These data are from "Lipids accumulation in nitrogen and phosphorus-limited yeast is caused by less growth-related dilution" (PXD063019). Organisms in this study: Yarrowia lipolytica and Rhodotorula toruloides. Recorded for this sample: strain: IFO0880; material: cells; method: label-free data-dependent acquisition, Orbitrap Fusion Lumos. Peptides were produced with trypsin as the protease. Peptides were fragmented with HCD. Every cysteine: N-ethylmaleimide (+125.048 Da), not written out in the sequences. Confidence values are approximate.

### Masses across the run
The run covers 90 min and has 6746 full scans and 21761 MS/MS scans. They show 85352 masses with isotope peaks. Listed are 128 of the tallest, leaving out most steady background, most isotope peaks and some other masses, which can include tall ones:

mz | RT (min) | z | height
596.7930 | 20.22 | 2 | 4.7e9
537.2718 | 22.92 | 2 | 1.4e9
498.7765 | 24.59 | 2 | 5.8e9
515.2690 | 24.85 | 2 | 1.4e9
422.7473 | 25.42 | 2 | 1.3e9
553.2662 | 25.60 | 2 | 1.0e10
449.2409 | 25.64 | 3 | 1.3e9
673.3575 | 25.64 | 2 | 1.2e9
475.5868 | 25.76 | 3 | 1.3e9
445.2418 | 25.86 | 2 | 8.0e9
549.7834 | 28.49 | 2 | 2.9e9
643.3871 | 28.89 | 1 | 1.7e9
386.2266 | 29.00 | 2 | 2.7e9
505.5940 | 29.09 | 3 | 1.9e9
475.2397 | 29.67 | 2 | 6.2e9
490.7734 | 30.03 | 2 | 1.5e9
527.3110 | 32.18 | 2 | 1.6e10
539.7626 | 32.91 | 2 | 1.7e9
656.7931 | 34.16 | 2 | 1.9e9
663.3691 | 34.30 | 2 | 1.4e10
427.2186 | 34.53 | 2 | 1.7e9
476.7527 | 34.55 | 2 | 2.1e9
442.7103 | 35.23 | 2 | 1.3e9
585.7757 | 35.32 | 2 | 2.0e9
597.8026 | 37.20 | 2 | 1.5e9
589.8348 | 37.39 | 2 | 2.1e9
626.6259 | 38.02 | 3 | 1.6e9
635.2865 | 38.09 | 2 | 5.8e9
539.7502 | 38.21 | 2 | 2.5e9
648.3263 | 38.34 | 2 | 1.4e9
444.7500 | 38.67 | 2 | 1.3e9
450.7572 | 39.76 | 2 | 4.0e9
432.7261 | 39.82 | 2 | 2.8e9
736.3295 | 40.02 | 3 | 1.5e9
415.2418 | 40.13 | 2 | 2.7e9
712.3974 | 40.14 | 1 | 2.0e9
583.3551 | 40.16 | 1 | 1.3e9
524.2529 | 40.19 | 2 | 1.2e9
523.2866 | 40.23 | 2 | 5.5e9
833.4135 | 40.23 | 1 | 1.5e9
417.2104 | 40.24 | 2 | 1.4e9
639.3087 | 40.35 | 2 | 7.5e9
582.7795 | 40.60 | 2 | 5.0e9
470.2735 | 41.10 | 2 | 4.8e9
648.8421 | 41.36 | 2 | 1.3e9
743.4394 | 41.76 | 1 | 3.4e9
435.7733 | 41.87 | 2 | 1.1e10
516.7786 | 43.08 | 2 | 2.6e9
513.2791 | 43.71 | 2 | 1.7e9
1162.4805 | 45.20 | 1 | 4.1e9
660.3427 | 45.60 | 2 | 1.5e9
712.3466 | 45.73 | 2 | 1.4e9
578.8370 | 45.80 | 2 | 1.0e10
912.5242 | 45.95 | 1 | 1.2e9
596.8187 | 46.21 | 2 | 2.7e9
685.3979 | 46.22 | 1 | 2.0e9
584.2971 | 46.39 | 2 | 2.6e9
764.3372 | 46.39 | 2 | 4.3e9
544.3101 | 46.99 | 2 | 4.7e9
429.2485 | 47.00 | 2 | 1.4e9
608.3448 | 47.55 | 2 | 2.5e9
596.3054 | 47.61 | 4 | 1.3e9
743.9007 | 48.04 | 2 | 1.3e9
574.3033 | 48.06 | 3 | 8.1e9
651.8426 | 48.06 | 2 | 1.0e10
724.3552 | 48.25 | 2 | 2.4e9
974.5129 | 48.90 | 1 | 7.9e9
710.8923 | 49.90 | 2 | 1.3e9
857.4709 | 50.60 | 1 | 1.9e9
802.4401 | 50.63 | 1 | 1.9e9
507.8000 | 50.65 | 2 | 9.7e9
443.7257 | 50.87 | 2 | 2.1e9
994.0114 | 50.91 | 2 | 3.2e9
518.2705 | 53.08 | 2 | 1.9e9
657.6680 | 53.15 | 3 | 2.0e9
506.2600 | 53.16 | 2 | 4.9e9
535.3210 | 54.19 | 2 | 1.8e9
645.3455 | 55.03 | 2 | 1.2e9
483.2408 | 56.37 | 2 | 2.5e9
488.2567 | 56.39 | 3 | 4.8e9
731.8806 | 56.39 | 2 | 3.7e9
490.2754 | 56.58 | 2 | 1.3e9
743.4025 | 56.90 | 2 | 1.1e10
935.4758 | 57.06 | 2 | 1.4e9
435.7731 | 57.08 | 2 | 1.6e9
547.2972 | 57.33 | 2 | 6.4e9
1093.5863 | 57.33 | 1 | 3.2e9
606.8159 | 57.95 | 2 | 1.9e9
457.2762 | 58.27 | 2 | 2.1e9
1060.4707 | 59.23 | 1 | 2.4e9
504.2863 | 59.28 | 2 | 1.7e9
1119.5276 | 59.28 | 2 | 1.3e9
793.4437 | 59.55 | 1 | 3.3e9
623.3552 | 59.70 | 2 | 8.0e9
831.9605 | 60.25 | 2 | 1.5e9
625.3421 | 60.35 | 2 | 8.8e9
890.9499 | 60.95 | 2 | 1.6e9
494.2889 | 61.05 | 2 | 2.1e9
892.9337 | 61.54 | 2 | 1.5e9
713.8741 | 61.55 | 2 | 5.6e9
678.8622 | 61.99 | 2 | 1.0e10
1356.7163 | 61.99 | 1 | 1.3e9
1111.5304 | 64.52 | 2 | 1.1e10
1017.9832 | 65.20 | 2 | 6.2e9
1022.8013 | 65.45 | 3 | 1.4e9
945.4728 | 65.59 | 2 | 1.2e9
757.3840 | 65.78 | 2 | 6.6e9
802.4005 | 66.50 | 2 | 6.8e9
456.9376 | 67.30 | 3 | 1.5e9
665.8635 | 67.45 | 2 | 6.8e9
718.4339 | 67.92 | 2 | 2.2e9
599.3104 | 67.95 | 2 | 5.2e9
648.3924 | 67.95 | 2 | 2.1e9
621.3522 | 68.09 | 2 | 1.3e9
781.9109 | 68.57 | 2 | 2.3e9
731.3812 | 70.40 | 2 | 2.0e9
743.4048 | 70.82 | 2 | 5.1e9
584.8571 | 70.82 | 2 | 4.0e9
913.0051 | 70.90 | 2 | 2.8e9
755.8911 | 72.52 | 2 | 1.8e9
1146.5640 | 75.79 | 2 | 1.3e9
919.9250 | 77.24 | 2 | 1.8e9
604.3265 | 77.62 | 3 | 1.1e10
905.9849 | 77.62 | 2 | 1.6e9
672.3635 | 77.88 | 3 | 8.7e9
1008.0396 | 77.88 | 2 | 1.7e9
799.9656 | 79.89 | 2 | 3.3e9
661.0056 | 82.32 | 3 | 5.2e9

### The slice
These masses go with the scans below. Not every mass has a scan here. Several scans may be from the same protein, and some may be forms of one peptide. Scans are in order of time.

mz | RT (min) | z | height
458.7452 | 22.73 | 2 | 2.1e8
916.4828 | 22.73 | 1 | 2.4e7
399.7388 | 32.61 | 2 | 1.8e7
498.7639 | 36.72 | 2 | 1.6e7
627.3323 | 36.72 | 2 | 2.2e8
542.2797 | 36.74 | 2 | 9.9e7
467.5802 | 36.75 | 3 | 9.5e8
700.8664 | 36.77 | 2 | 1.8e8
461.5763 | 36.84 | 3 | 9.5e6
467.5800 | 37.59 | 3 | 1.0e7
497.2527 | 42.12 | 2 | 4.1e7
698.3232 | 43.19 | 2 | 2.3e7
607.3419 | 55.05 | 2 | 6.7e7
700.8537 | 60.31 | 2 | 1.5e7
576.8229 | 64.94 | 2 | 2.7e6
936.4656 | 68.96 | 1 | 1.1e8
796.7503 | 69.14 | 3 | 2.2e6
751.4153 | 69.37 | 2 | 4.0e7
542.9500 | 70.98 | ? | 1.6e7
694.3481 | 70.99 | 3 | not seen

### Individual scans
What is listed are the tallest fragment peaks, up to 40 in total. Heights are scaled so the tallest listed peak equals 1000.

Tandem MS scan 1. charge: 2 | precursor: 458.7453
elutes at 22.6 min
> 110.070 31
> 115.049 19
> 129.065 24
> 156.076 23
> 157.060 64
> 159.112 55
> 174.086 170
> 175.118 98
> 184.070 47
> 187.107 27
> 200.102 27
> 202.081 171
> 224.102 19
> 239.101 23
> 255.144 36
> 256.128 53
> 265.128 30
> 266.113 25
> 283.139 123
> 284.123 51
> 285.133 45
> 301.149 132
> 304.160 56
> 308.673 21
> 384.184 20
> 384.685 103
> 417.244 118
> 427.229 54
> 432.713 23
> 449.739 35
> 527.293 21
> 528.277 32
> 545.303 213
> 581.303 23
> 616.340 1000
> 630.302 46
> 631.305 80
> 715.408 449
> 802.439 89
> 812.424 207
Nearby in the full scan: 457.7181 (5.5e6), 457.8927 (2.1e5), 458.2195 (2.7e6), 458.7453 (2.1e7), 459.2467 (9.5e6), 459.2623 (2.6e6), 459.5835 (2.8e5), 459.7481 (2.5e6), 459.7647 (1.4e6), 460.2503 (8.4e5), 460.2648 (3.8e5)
Leading candidate: NSVAQIER
ID confidence: firm, 99%
From: RHTO0S02e05600g1_1 (RHTO0S_02e05600g, A0A061AHT5)
Labelled peaks:
159.112 SV-CO internal
174.086 a2
175.118 y1
184.070 b2-H2O
187.107 SV internal
200.102 AQ internal
202.081 b2
283.139 b3-H2O
284.123 b3-NH3
301.149 b3
304.160 y2
308.673 y5^2+
417.244 y3
449.739 p-H2O^2+
527.293 y4-H2O
528.277 y4-NH3
545.303 y4
616.340 y5
715.408 y6
802.439 y7

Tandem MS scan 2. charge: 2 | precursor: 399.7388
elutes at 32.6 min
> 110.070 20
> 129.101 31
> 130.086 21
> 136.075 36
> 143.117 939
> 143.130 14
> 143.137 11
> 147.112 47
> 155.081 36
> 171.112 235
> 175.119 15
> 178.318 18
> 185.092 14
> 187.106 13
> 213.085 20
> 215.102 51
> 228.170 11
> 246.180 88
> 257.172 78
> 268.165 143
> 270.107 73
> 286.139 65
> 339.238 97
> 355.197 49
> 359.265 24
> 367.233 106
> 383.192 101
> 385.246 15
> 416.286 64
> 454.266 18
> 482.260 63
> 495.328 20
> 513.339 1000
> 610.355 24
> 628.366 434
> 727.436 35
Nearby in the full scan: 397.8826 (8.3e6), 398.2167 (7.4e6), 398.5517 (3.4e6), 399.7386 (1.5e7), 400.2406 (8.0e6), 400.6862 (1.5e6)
Leading candidate: AVDPGLVK
ID confidence: firm, 99%
From: Stomatin family protein (Rt10032_c07g3132, A0A511KGS8)
Labelled peaks:
129.101 y1-H2O
130.086 y1-NH3
143.117 a2
147.112 y1
155.081 PG internal
171.112 b2
185.092 DP-CO internal
187.106 VD-CO internal
213.085 DP internal
215.102 VD internal
228.170 y2-H2O
246.180 y2
257.172 y5^2+
268.165 PGL internal
270.107 DPG internal
286.139 b3
355.197 a4
359.265 y3
367.233 PGLV internal
383.192 b4
416.286 y4
513.339 y5
610.355 y6-H2O
628.366 y6
727.436 y7

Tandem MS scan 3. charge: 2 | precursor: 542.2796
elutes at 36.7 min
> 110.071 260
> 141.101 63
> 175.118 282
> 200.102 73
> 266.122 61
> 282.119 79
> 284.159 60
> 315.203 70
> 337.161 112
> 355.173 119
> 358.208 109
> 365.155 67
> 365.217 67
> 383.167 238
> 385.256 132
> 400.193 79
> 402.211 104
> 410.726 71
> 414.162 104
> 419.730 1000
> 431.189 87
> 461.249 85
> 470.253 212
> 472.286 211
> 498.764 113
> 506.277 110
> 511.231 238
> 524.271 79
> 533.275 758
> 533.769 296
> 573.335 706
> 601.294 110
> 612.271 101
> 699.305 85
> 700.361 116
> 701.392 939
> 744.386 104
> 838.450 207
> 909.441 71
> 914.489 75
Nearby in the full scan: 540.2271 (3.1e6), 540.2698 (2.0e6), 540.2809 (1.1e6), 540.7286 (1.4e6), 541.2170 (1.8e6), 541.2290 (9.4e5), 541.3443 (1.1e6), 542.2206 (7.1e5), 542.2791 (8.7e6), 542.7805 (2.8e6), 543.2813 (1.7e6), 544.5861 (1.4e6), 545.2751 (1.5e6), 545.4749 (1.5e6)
Leading candidate: SGTHQTSPIR
ID confidence: firm, 99%
From: RHTO0S02e05600g1_1 (RHTO0S_02e05600g, A0A061AHT5)
Labelled peaks:
110.071 immonium H
175.118 y1
266.122 HQ internal
355.173 a4
365.155 b4-H2O
383.167 b4
385.256 y3
410.726 y7-H2O^2+
419.730 y7^2+
461.249 y8-H2O^2+
470.253 y8^2+
472.286 y4
498.764 y9^2+
533.275 p-H2O^2+
533.769 p-NH3^2+
573.335 y5
612.271 b6
699.305 b7
701.392 y6
838.450 y7
909.441 b9

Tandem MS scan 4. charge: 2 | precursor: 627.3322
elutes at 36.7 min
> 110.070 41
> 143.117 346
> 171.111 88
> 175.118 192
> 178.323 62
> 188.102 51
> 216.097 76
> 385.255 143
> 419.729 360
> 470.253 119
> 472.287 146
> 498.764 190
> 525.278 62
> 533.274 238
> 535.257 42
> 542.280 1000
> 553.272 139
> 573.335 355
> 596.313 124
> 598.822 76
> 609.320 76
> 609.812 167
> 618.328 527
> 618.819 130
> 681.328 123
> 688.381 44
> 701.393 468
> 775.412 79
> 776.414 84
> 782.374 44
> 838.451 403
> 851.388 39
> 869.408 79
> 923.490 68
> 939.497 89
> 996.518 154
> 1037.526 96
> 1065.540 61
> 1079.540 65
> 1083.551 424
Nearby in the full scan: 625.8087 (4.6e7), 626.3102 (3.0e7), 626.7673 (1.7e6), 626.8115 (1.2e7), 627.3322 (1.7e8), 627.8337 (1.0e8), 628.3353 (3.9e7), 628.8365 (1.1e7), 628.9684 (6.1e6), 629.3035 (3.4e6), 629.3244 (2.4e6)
Compared with scan 3, the neutral mass is about 170.11 Da heavier. The two peak together, so the shorter may have broken off the longer in the ion source. The peaks in common include that scan's y3, y4, y5, y6, y7, y7^2+, y8^2+ and y9^2+. Moved by the same mass: that scan's b4 to 553.272 (b6 here), b6 to 782.374 (b8 here), b7 to 869.408 (b9 here), b9 to 1079.540 (b11 here).
Leading candidate: GISGTHQTSPIR
ID confidence: firm, 99%
From: RHTO0S02e05600g1_1 (RHTO0S_02e05600g, A0A061AHT5)
Labelled peaks:
110.070 immonium H
143.117 a2
171.111 b2
175.118 y1
385.255 y3
419.729 y7^2+
470.253 y8^2+
472.287 y4
498.764 y9^2+
525.278 a6
533.274 y10-H2O^2+
535.257 b6-H2O
542.280 y10^2+
553.272 b6
573.335 y5
598.822 y11^2+
618.328 p-H2O^2+
618.819 p-NH3^2+
681.328 b7
701.393 y6
782.374 b8
838.451 y7
869.408 b9
939.497 y8
996.518 y9
1065.540 y10-H2O
1079.540 b11
1083.551 y10

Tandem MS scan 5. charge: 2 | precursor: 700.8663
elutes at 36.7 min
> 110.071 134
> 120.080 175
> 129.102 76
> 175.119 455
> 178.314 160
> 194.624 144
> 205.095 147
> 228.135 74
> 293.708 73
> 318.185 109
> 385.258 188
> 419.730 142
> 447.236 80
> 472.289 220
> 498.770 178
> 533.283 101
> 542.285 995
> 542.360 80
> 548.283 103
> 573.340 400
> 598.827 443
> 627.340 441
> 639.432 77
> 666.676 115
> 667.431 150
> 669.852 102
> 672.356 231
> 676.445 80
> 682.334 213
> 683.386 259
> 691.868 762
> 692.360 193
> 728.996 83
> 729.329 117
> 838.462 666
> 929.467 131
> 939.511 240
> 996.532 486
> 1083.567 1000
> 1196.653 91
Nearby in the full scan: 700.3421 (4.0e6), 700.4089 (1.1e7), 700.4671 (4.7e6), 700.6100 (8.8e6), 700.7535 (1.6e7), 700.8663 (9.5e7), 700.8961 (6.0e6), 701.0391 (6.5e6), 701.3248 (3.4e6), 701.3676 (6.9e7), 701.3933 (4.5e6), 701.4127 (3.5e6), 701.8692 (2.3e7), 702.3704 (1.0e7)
Against scan 4, this peptide measures about 147.07 Da heavier. The peaks in common include scan 4's y7, y7^2+, y8, y9, y9^2+, y10, y10^2+ and y11^2+. Moved by the same mass: scan 4's b2 to 318.185 (b3 here).
Leading candidate: FGISGTHQTSPIR
ID confidence: firm, 99%
From: RHTO0S02e05600g1_1 (RHTO0S_02e05600g, A0A061AHT5)
Labelled peaks:
110.071 immonium H
120.080 immonium F
175.119 y1
205.095 b2
318.185 b3
385.258 y3
419.730 y7^2+
472.289 y4
498.770 y9^2+
533.283 y10-H2O^2+
542.285 y10^2+
573.340 y5
598.827 y11^2+
627.340 y12^2+
682.334 b7-H2O
683.386 y6-H2O
691.868 p-H2O^2+
692.360 p-NH3^2+
838.462 y7
929.467 b9
939.511 y8
996.532 y9
1083.567 y10
1196.653 y11

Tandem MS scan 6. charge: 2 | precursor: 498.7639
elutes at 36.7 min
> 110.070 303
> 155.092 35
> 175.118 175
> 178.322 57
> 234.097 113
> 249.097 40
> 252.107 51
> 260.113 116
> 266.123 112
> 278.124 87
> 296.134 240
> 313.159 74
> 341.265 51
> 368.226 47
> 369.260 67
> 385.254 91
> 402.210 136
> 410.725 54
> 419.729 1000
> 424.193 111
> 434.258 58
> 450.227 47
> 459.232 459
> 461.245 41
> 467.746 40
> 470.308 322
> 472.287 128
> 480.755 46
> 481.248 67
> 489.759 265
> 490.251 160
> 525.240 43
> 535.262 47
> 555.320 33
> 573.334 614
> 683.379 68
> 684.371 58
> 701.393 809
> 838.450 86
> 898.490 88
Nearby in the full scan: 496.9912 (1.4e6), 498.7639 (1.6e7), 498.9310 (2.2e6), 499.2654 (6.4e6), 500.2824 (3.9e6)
Relative to scan 3, the neutral mass is about 87.03 Da lighter. The two peak together, so the shorter may have broken off the longer in the ion source. Recurring here: scan 3's y1, y3, y4, y5, y6, y7 and y7^2+. Moved by the same mass: scan 3's b4 to 296.134 (b3 here), b6 to 525.240 (b5 here).
Leading candidate: GTHQTSPIR
ID confidence: firm, 99%
From: RHTO0S02e05600g1_1 (RHTO0S_02e05600g, A0A061AHT5)
Labelled peaks:
110.070 immonium H
175.118 y1
266.123 HQ internal
278.124 b3-H2O
296.134 b3
368.226 y3-NH3
385.254 y3
410.725 y7-H2O^2+
419.729 y7^2+
424.193 b4
461.245 y8-H2O^2+
472.287 y4
489.759 p-H2O^2+
490.251 p-NH3^2+
525.240 b5
555.320 y5-H2O
573.334 y5
683.379 y6-H2O
684.371 y6-NH3
701.393 y6
838.450 y7

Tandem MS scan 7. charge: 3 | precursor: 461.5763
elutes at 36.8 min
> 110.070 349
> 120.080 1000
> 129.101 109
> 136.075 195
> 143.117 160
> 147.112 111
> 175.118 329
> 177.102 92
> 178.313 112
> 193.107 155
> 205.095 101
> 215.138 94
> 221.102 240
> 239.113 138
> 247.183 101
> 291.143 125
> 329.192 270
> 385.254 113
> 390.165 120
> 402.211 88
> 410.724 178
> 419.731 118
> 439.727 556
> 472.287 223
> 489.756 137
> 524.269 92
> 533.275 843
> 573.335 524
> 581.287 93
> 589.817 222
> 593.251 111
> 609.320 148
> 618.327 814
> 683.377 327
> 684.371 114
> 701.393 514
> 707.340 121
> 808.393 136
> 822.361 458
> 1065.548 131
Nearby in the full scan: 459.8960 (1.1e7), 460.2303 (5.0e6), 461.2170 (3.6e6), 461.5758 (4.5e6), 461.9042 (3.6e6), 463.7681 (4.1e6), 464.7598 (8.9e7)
Relative to scan 5, this peptide measures about 18.01 Da lighter. The peaks in common include scan 5's b2, y1, y3, y4, y5 and y7^2+. Shifted by that mass, divided by the ion's charge: scan 5's y9^2+ to 489.756, y10 to 1065.548, y10^2+ to 533.275, y11^2+ to 589.817, y12^2+ to 618.327.
Leading candidate: FGISGT[-18.0106]HQTSPIR
ID confidence: fair, 80%
From: RHTO0S02e05600g1_1 (RHTO0S_02e05600g, A0A061AHT5), if the peptide is right
Labelled peaks:
110.070 immonium H
120.080 immonium F
175.118 y1
177.102 a2
193.107 T[-18.0106]H-CO internal
205.095 b2
221.102 T[-18.0106]H internal
385.254 y3
410.724 y7-H2O^2+
419.731 y7^2+
472.287 y4
489.756 y9^2+
524.269 y10-H2O^2+
533.275 y10^2+
573.335 y5
589.817 y11^2+
609.320 y12-H2O^2+
618.327 y12^2+
683.377 y6-H2O
684.371 y6-NH3
701.393 y6
1065.548 y10

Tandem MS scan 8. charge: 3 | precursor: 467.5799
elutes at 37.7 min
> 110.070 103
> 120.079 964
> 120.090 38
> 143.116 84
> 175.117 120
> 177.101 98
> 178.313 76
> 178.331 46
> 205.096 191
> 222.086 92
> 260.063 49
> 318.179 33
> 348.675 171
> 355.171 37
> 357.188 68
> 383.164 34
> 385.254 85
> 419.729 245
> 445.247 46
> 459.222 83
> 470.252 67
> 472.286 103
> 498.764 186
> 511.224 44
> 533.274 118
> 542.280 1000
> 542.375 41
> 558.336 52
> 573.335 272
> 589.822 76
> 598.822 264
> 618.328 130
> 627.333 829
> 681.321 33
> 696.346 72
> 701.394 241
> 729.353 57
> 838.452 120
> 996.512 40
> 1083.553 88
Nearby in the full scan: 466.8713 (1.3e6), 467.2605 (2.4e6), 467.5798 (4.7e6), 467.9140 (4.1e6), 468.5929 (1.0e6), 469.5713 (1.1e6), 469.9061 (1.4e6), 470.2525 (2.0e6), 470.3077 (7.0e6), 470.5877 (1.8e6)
The same neutral mass as scan 5, in a different charge state. The peaks in common include scan 5's y7, y7^2+, y9, y9^2+, y10, y10^2+, y11^2+ and y12^2+.
Leading candidate: FGISGTHQTSPIR
ID confidence: firm, 99%
From: RHTO0S02e05600g1_1 (RHTO0S_02e05600g, A0A061AHT5)
Labelled peaks:
110.070 immonium H
120.079 immonium F
175.117 y1
177.101 a2
205.096 b2
318.179 b3
383.164 SGTH internal
385.254 y3
419.729 y7^2+
470.252 y8^2+
472.286 y4
498.764 y9^2+
533.274 y10-H2O^2+
542.280 y10^2+
573.335 y5
589.822 y11-H2O^2+
598.822 y11^2+
618.328 y12-H2O^2+
627.333 y12^2+
701.394 y6
838.452 y7
996.512 y9
1083.553 y10

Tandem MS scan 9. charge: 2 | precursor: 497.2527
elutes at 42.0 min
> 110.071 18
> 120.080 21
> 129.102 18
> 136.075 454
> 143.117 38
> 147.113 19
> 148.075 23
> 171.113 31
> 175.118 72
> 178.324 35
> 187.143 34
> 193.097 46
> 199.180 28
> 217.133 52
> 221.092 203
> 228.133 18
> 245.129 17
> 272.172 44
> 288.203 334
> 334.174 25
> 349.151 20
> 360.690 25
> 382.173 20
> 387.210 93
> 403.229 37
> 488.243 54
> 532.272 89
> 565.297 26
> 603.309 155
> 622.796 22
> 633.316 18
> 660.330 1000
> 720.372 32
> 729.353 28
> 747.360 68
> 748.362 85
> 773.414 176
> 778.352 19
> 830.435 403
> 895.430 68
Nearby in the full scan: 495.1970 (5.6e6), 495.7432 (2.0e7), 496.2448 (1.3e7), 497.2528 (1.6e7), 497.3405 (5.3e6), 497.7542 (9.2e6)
Leading candidate: YGIGAEDLR
ID confidence: firm, 99%
From: VWFA domain-containing protein (FGENESH: predicted gene_10.282, A0A0K3CIU3)
Labelled peaks:
136.075 immonium Y
143.117 GI-CO internal
171.113 GI internal
175.118 y1
193.097 a2
221.092 b2
228.133 GIG internal
288.203 y2
334.174 b3
387.210 y7^2+
403.229 y3
488.243 p-H2O^2+
532.272 y4
603.309 y5
660.330 y6
773.414 y7
830.435 y8

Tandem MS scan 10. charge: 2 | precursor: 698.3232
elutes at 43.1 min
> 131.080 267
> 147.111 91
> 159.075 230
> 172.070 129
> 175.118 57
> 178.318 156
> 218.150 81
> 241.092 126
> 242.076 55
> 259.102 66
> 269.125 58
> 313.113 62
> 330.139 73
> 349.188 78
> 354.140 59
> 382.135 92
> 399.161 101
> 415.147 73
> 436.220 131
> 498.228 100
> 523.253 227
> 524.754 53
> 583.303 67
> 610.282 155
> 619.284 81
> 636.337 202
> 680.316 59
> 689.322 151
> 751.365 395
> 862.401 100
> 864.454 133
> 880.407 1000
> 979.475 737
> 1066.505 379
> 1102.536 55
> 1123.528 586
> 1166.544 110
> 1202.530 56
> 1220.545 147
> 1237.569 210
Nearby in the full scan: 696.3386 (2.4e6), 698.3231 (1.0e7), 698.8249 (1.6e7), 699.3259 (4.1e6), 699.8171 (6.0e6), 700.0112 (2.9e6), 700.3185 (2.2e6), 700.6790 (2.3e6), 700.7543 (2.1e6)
Leading candidate: SANGSVEDLSSMAK
ID confidence: firm, 99%
From: RHTO0S02e05600g1_1 (RHTO0S_02e05600g, A0A061AHT5)
Labelled peaks:
131.080 a2
147.111 y1
159.075 b2
172.070 NG internal
218.150 y2
241.092 NGS-H2O internal
259.102 NGS internal
313.113 b4-NH3
330.139 b4
349.188 y3
399.161 b5-H2O
436.220 y4
498.228 b6-H2O
523.253 y5
524.754 y10-H2O^2+
610.282 y12-H2O^2+
619.284 y12^2+
636.337 y6
689.322 p-H2O^2+
751.365 y7
862.401 y8-H2O
880.407 y8
979.475 y9
1066.505 y10
1123.528 y11
1220.545 y12-NH3
1237.569 y12

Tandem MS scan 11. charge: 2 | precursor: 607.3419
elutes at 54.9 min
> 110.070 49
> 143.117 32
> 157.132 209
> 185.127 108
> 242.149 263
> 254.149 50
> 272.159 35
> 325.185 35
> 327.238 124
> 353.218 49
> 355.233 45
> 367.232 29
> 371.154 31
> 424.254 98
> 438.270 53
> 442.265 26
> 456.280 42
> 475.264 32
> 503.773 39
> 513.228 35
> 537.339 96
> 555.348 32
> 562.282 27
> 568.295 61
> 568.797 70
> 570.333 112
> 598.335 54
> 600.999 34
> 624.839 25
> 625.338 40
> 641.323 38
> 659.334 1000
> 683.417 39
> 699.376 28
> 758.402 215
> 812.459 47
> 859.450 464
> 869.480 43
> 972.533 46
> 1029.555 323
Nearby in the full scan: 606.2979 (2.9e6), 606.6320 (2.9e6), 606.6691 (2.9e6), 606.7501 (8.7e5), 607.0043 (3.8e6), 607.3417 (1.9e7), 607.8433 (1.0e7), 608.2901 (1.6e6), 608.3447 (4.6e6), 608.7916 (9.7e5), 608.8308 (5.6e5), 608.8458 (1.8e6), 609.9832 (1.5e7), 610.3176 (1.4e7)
Leading candidate: ALGLTVPGTDAAK
ID confidence: firm, 99%
From: BY PROTMAP: gi|472588188|gb|EMS25660.1| nucleoporin [Rhodosporidium toruloides NP11] gi|647395974|emb|CDR37945.1| RHTO0S03e01200g1_1 [Rhodosporidium toruloides] (FGENESH: predicted gene_8.77, A0A0K3CMG7)
Labelled peaks:
157.132 a2
185.127 b2
242.149 b3
254.149 VPG internal
272.159 y3-NH3
327.238 a4
355.233 b4
371.154 PGTD internal
438.270 b5-H2O
456.280 b5
513.228 PGTDAA internal
537.339 b6-H2O
555.348 b6
562.282 y6
598.335 p-H2O^2+
641.323 y7-H2O
659.334 y7
758.402 y8
859.450 y9
972.533 y10
1029.555 y11

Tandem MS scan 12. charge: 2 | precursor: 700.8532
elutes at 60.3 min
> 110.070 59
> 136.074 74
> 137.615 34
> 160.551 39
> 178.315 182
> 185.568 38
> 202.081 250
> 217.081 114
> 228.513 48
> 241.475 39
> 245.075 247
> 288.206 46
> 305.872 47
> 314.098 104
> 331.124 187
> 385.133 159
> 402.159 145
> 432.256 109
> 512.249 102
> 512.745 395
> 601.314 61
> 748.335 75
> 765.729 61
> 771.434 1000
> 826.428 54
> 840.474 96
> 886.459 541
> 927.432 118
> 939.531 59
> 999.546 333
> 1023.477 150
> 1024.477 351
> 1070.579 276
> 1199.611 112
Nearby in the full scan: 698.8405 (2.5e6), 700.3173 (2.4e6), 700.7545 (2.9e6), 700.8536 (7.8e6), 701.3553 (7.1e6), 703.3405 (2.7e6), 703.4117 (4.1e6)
Leading candidate: SNEALDPLESVAR
ID confidence: firm, 99%
From: BY PROTMAP: gi|472588188|gb|EMS25660.1| nucleoporin [Rhodosporidium toruloides NP11] gi|647395974|emb|CDR37945.1| RHTO0S03e01200g1_1 [Rhodosporidium toruloides] (FGENESH: predicted gene_8.77, A0A0K3CMG7)
Labelled peaks:
202.081 b2
217.081 ES internal
314.098 b3-NH3
331.124 b3
385.133 b4-NH3
402.159 b4
432.256 y4
771.434 y7
886.459 y8
999.546 y9
1070.579 y10
1199.611 y11

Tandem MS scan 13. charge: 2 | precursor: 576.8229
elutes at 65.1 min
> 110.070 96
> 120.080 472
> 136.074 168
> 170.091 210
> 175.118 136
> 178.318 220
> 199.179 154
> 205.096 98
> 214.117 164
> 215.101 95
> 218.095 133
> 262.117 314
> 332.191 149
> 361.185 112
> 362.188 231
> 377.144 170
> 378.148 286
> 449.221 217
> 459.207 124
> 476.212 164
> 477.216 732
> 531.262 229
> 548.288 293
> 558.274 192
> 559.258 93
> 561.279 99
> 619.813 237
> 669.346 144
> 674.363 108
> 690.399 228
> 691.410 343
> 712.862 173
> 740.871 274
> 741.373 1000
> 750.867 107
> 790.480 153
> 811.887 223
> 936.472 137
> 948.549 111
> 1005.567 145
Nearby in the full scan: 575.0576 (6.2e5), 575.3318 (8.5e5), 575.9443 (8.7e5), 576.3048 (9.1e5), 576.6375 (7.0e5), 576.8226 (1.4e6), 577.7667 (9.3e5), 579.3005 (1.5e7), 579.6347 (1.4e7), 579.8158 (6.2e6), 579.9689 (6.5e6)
Leading candidate: FGGTVFVIGAGK
ID confidence: firm, 99%
From: L-arabinitol 4-dehydrogenase (FGENESH: predicted gene_3.207, A0A0K3CBI3)
Labelled peaks:
120.080 immonium F
205.096 b2
262.117 b3
332.191 y4
691.410 y7
790.480 y8
948.549 y10
1005.567 y11

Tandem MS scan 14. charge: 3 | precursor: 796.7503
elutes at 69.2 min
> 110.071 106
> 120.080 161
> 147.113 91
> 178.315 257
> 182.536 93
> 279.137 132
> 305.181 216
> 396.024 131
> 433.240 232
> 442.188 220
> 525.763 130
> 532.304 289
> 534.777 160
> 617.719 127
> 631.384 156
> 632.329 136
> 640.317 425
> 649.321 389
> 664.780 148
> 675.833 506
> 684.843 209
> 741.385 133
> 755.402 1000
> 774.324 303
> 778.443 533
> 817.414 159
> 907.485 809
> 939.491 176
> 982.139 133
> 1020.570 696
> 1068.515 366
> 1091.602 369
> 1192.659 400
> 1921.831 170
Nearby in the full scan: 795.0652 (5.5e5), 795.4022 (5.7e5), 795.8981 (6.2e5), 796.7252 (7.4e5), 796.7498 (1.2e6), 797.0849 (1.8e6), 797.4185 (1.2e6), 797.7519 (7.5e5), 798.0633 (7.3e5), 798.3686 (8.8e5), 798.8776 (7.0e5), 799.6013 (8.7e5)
Leading candidate: LVRGEAEPSEQTALEFVVQSAK
ID confidence: firm, 99%
From: RHTO0S02e05600g1_1 (RHTO0S_02e05600g, A0A061AHT5)
Labelled peaks:
120.080 immonium F
147.113 y1
305.181 y3
433.240 y4
525.763 b10-H2O^2+
532.304 y5
534.777 b10^2+
631.384 y6
640.317 b12-H2O^2+
649.321 b12^2+
675.833 b13-H2O^2+
684.843 b13^2+
741.385 b14^2+
755.402 b7
778.443 y7
817.414 y15^2+
907.485 y8
939.491 b9
1020.570 y9
1068.515 b10
1091.602 y10
1192.659 y11

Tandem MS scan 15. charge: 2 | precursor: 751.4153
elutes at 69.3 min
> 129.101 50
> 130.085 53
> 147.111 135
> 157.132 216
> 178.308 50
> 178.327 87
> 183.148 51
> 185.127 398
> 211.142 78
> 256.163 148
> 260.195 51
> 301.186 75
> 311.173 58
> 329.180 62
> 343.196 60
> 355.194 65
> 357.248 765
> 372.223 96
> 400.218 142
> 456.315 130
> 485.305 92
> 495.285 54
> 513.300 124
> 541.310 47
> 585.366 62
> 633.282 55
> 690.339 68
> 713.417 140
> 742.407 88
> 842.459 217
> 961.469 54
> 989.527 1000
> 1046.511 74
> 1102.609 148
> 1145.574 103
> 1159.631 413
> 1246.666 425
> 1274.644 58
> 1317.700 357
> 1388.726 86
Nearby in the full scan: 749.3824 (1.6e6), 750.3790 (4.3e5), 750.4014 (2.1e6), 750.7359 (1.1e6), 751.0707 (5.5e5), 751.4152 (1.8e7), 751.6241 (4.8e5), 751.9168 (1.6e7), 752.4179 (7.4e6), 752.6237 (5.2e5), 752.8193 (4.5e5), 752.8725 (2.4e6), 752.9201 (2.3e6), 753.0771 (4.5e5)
Leading candidate: LAASGIFEQEVPIK
ID confidence: firm, 99%
From: BY PROTMAP: gi|647398612|emb|CDR42669.1| RHTO0S07e02762g2_1 [Rhodosporidium toruloides] (FGENESH: predicted gene_7.59, A0A0K3CFU7)
Labelled peaks:
129.101 y1-H2O
130.085 y1-NH3
147.111 y1
157.132 a2
183.148 PI-CO internal
185.127 b2
211.142 PI internal
256.163 b3
260.195 y2
329.180 ASGI internal
343.196 b4
357.248 y3
372.223 a5
400.218 b5
456.315 y4
485.305 a6
495.285 b6-H2O
513.300 b6
713.417 y6
742.407 p-H2O^2+
842.459 y7
989.527 y8
1046.511 b10
1102.609 y9
1145.574 b11
1159.631 y10
1246.666 y11
1317.700 y12
1388.726 y13

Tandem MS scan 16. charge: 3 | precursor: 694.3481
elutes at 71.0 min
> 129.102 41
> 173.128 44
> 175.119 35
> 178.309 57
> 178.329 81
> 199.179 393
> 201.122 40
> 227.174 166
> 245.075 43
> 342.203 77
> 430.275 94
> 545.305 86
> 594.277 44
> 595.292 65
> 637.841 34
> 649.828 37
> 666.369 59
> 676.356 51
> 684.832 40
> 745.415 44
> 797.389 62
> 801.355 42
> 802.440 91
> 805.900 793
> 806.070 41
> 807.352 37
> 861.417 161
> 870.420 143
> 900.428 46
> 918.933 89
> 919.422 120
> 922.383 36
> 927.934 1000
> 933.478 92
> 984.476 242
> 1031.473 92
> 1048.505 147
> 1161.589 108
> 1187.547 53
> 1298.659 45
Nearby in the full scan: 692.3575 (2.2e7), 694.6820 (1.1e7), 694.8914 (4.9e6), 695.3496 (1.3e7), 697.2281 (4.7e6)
Leading candidate: LLDEPTNHLDMGSIDALAR
ID confidence: firm, 99%
From: RHTO0S02e05600g1_1 (RHTO0S_02e05600g, A0A061AHT5)
Labelled peaks:
173.128 SI-CO internal
175.119 y1
199.179 a2
201.122 SI internal
227.174 b2
245.075 DE internal
342.203 b3
430.275 y4
545.305 y5
649.828 y12^2+
745.415 y7
797.389 y15-NH3^2+
802.440 y8
805.900 y15^2+
861.417 y16-H2O^2+
870.420 y16^2+
918.933 y17-H2O^2+
919.422 y17-NH3^2+
927.934 y17^2+
933.478 y9
984.476 y18^2+
1031.473 y10-NH3
1048.505 y10
1161.589 y11
1298.659 y12

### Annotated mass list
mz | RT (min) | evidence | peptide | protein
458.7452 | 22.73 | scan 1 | NSVAQIER | RHTO0S02e05600g1_1 (A0A061AHT5)
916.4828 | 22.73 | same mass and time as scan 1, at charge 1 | NSVAQIER | RHTO0S02e05600g1_1 (A0A061AHT5)
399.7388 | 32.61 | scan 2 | AVDPGLVK | Stomatin family protein (A0A511KGS8)
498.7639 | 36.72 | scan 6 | GTHQTSPIR | RHTO0S02e05600g1_1 (A0A061AHT5)
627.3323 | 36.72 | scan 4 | GISGTHQTSPIR | RHTO0S02e05600g1_1 (A0A061AHT5)
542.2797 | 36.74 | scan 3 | SGTHQTSPIR | RHTO0S02e05600g1_1 (A0A061AHT5)
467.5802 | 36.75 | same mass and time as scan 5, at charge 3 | FGISGTHQTSPIR | RHTO0S02e05600g1_1 (A0A061AHT5)
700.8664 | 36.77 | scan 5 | FGISGTHQTSPIR | RHTO0S02e05600g1_1 (A0A061AHT5)
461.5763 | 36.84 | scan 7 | FGISGT[-18.0106]HQTSPIR (uncertain) | RHTO0S02e05600g1_1 (A0A061AHT5), if the peptide is right
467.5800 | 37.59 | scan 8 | FGISGTHQTSPIR | RHTO0S02e05600g1_1 (A0A061AHT5)
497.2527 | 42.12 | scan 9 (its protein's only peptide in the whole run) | YGIGAEDLR | VWFA domain-containing protein (A0A0K3CIU3) (rests on one peptide)
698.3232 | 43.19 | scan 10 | SANGSVEDLSSMAK | RHTO0S02e05600g1_1 (A0A061AHT5)
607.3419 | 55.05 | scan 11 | ALGLTVPGTDAAK | BY PROTMAP: gi|472588188|gb|EMS25660.1| nucleoporin [Rhodosporidium toruloides NP11] gi|647395974|emb|CDR37945.1| RHTO0S03e01200g1_1 [Rhodosporidium toruloides] (A0A0K3CMG7)
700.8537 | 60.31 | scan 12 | SNEALDPLESVAR | BY PROTMAP: gi|472588188|gb|EMS25660.1| nucleoporin [Rhodosporidium toruloides NP11] gi|647395974|emb|CDR37945.1| RHTO0S03e01200g1_1 [Rhodosporidium toruloides] (A0A0K3CMG7)
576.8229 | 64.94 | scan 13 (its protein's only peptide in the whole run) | FGGTVFVIGAGK | L-arabinitol 4-dehydrogenase (A0A0K3CBI3) (rests on one peptide)
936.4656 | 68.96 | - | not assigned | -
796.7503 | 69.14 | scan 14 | LVRGEAEPSEQTALEFVVQSAK | RHTO0S02e05600g1_1 (A0A061AHT5)
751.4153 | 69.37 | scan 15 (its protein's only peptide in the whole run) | LAASGIFEQEVPIK | BY PROTMAP: gi|647398612|emb|CDR42669.1| RHTO0S07e02762g2_1 [Rhodosporidium toruloides] (A0A0K3CFU7) (rests on one peptide)
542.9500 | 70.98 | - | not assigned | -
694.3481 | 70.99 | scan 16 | LLDEPTNHLDMGSIDALAR | RHTO0S02e05600g1_1 (A0A061AHT5)

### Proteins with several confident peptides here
- Scans 1, 3, 4, 5, 6, 8, 10, 14 and 16: 8 peptides of RHTO0S02e05600g1_1 (RHTO0S_02e05600g, A0A061AHT5). These scans cover residues 45-58, 140-161, 503-515, 539-557 and 611-618 of its 629 residues. Scan 7 may belong here too.
- Scans 11 and 12: 2 peptides of BY PROTMAP: gi|472588188|gb|EMS25660.1| nucleoporin [Rhodosporidium toruloides NP11] gi|647395974|emb|CDR37945.1| RHTO0S03e01200g1_1 [Rhodosporidium toruloides] (FGENESH: predicted gene_8.77, A0A0K3CMG7). These scans cover residues 1490-1502 and 1974-1986 of its 2003 residues.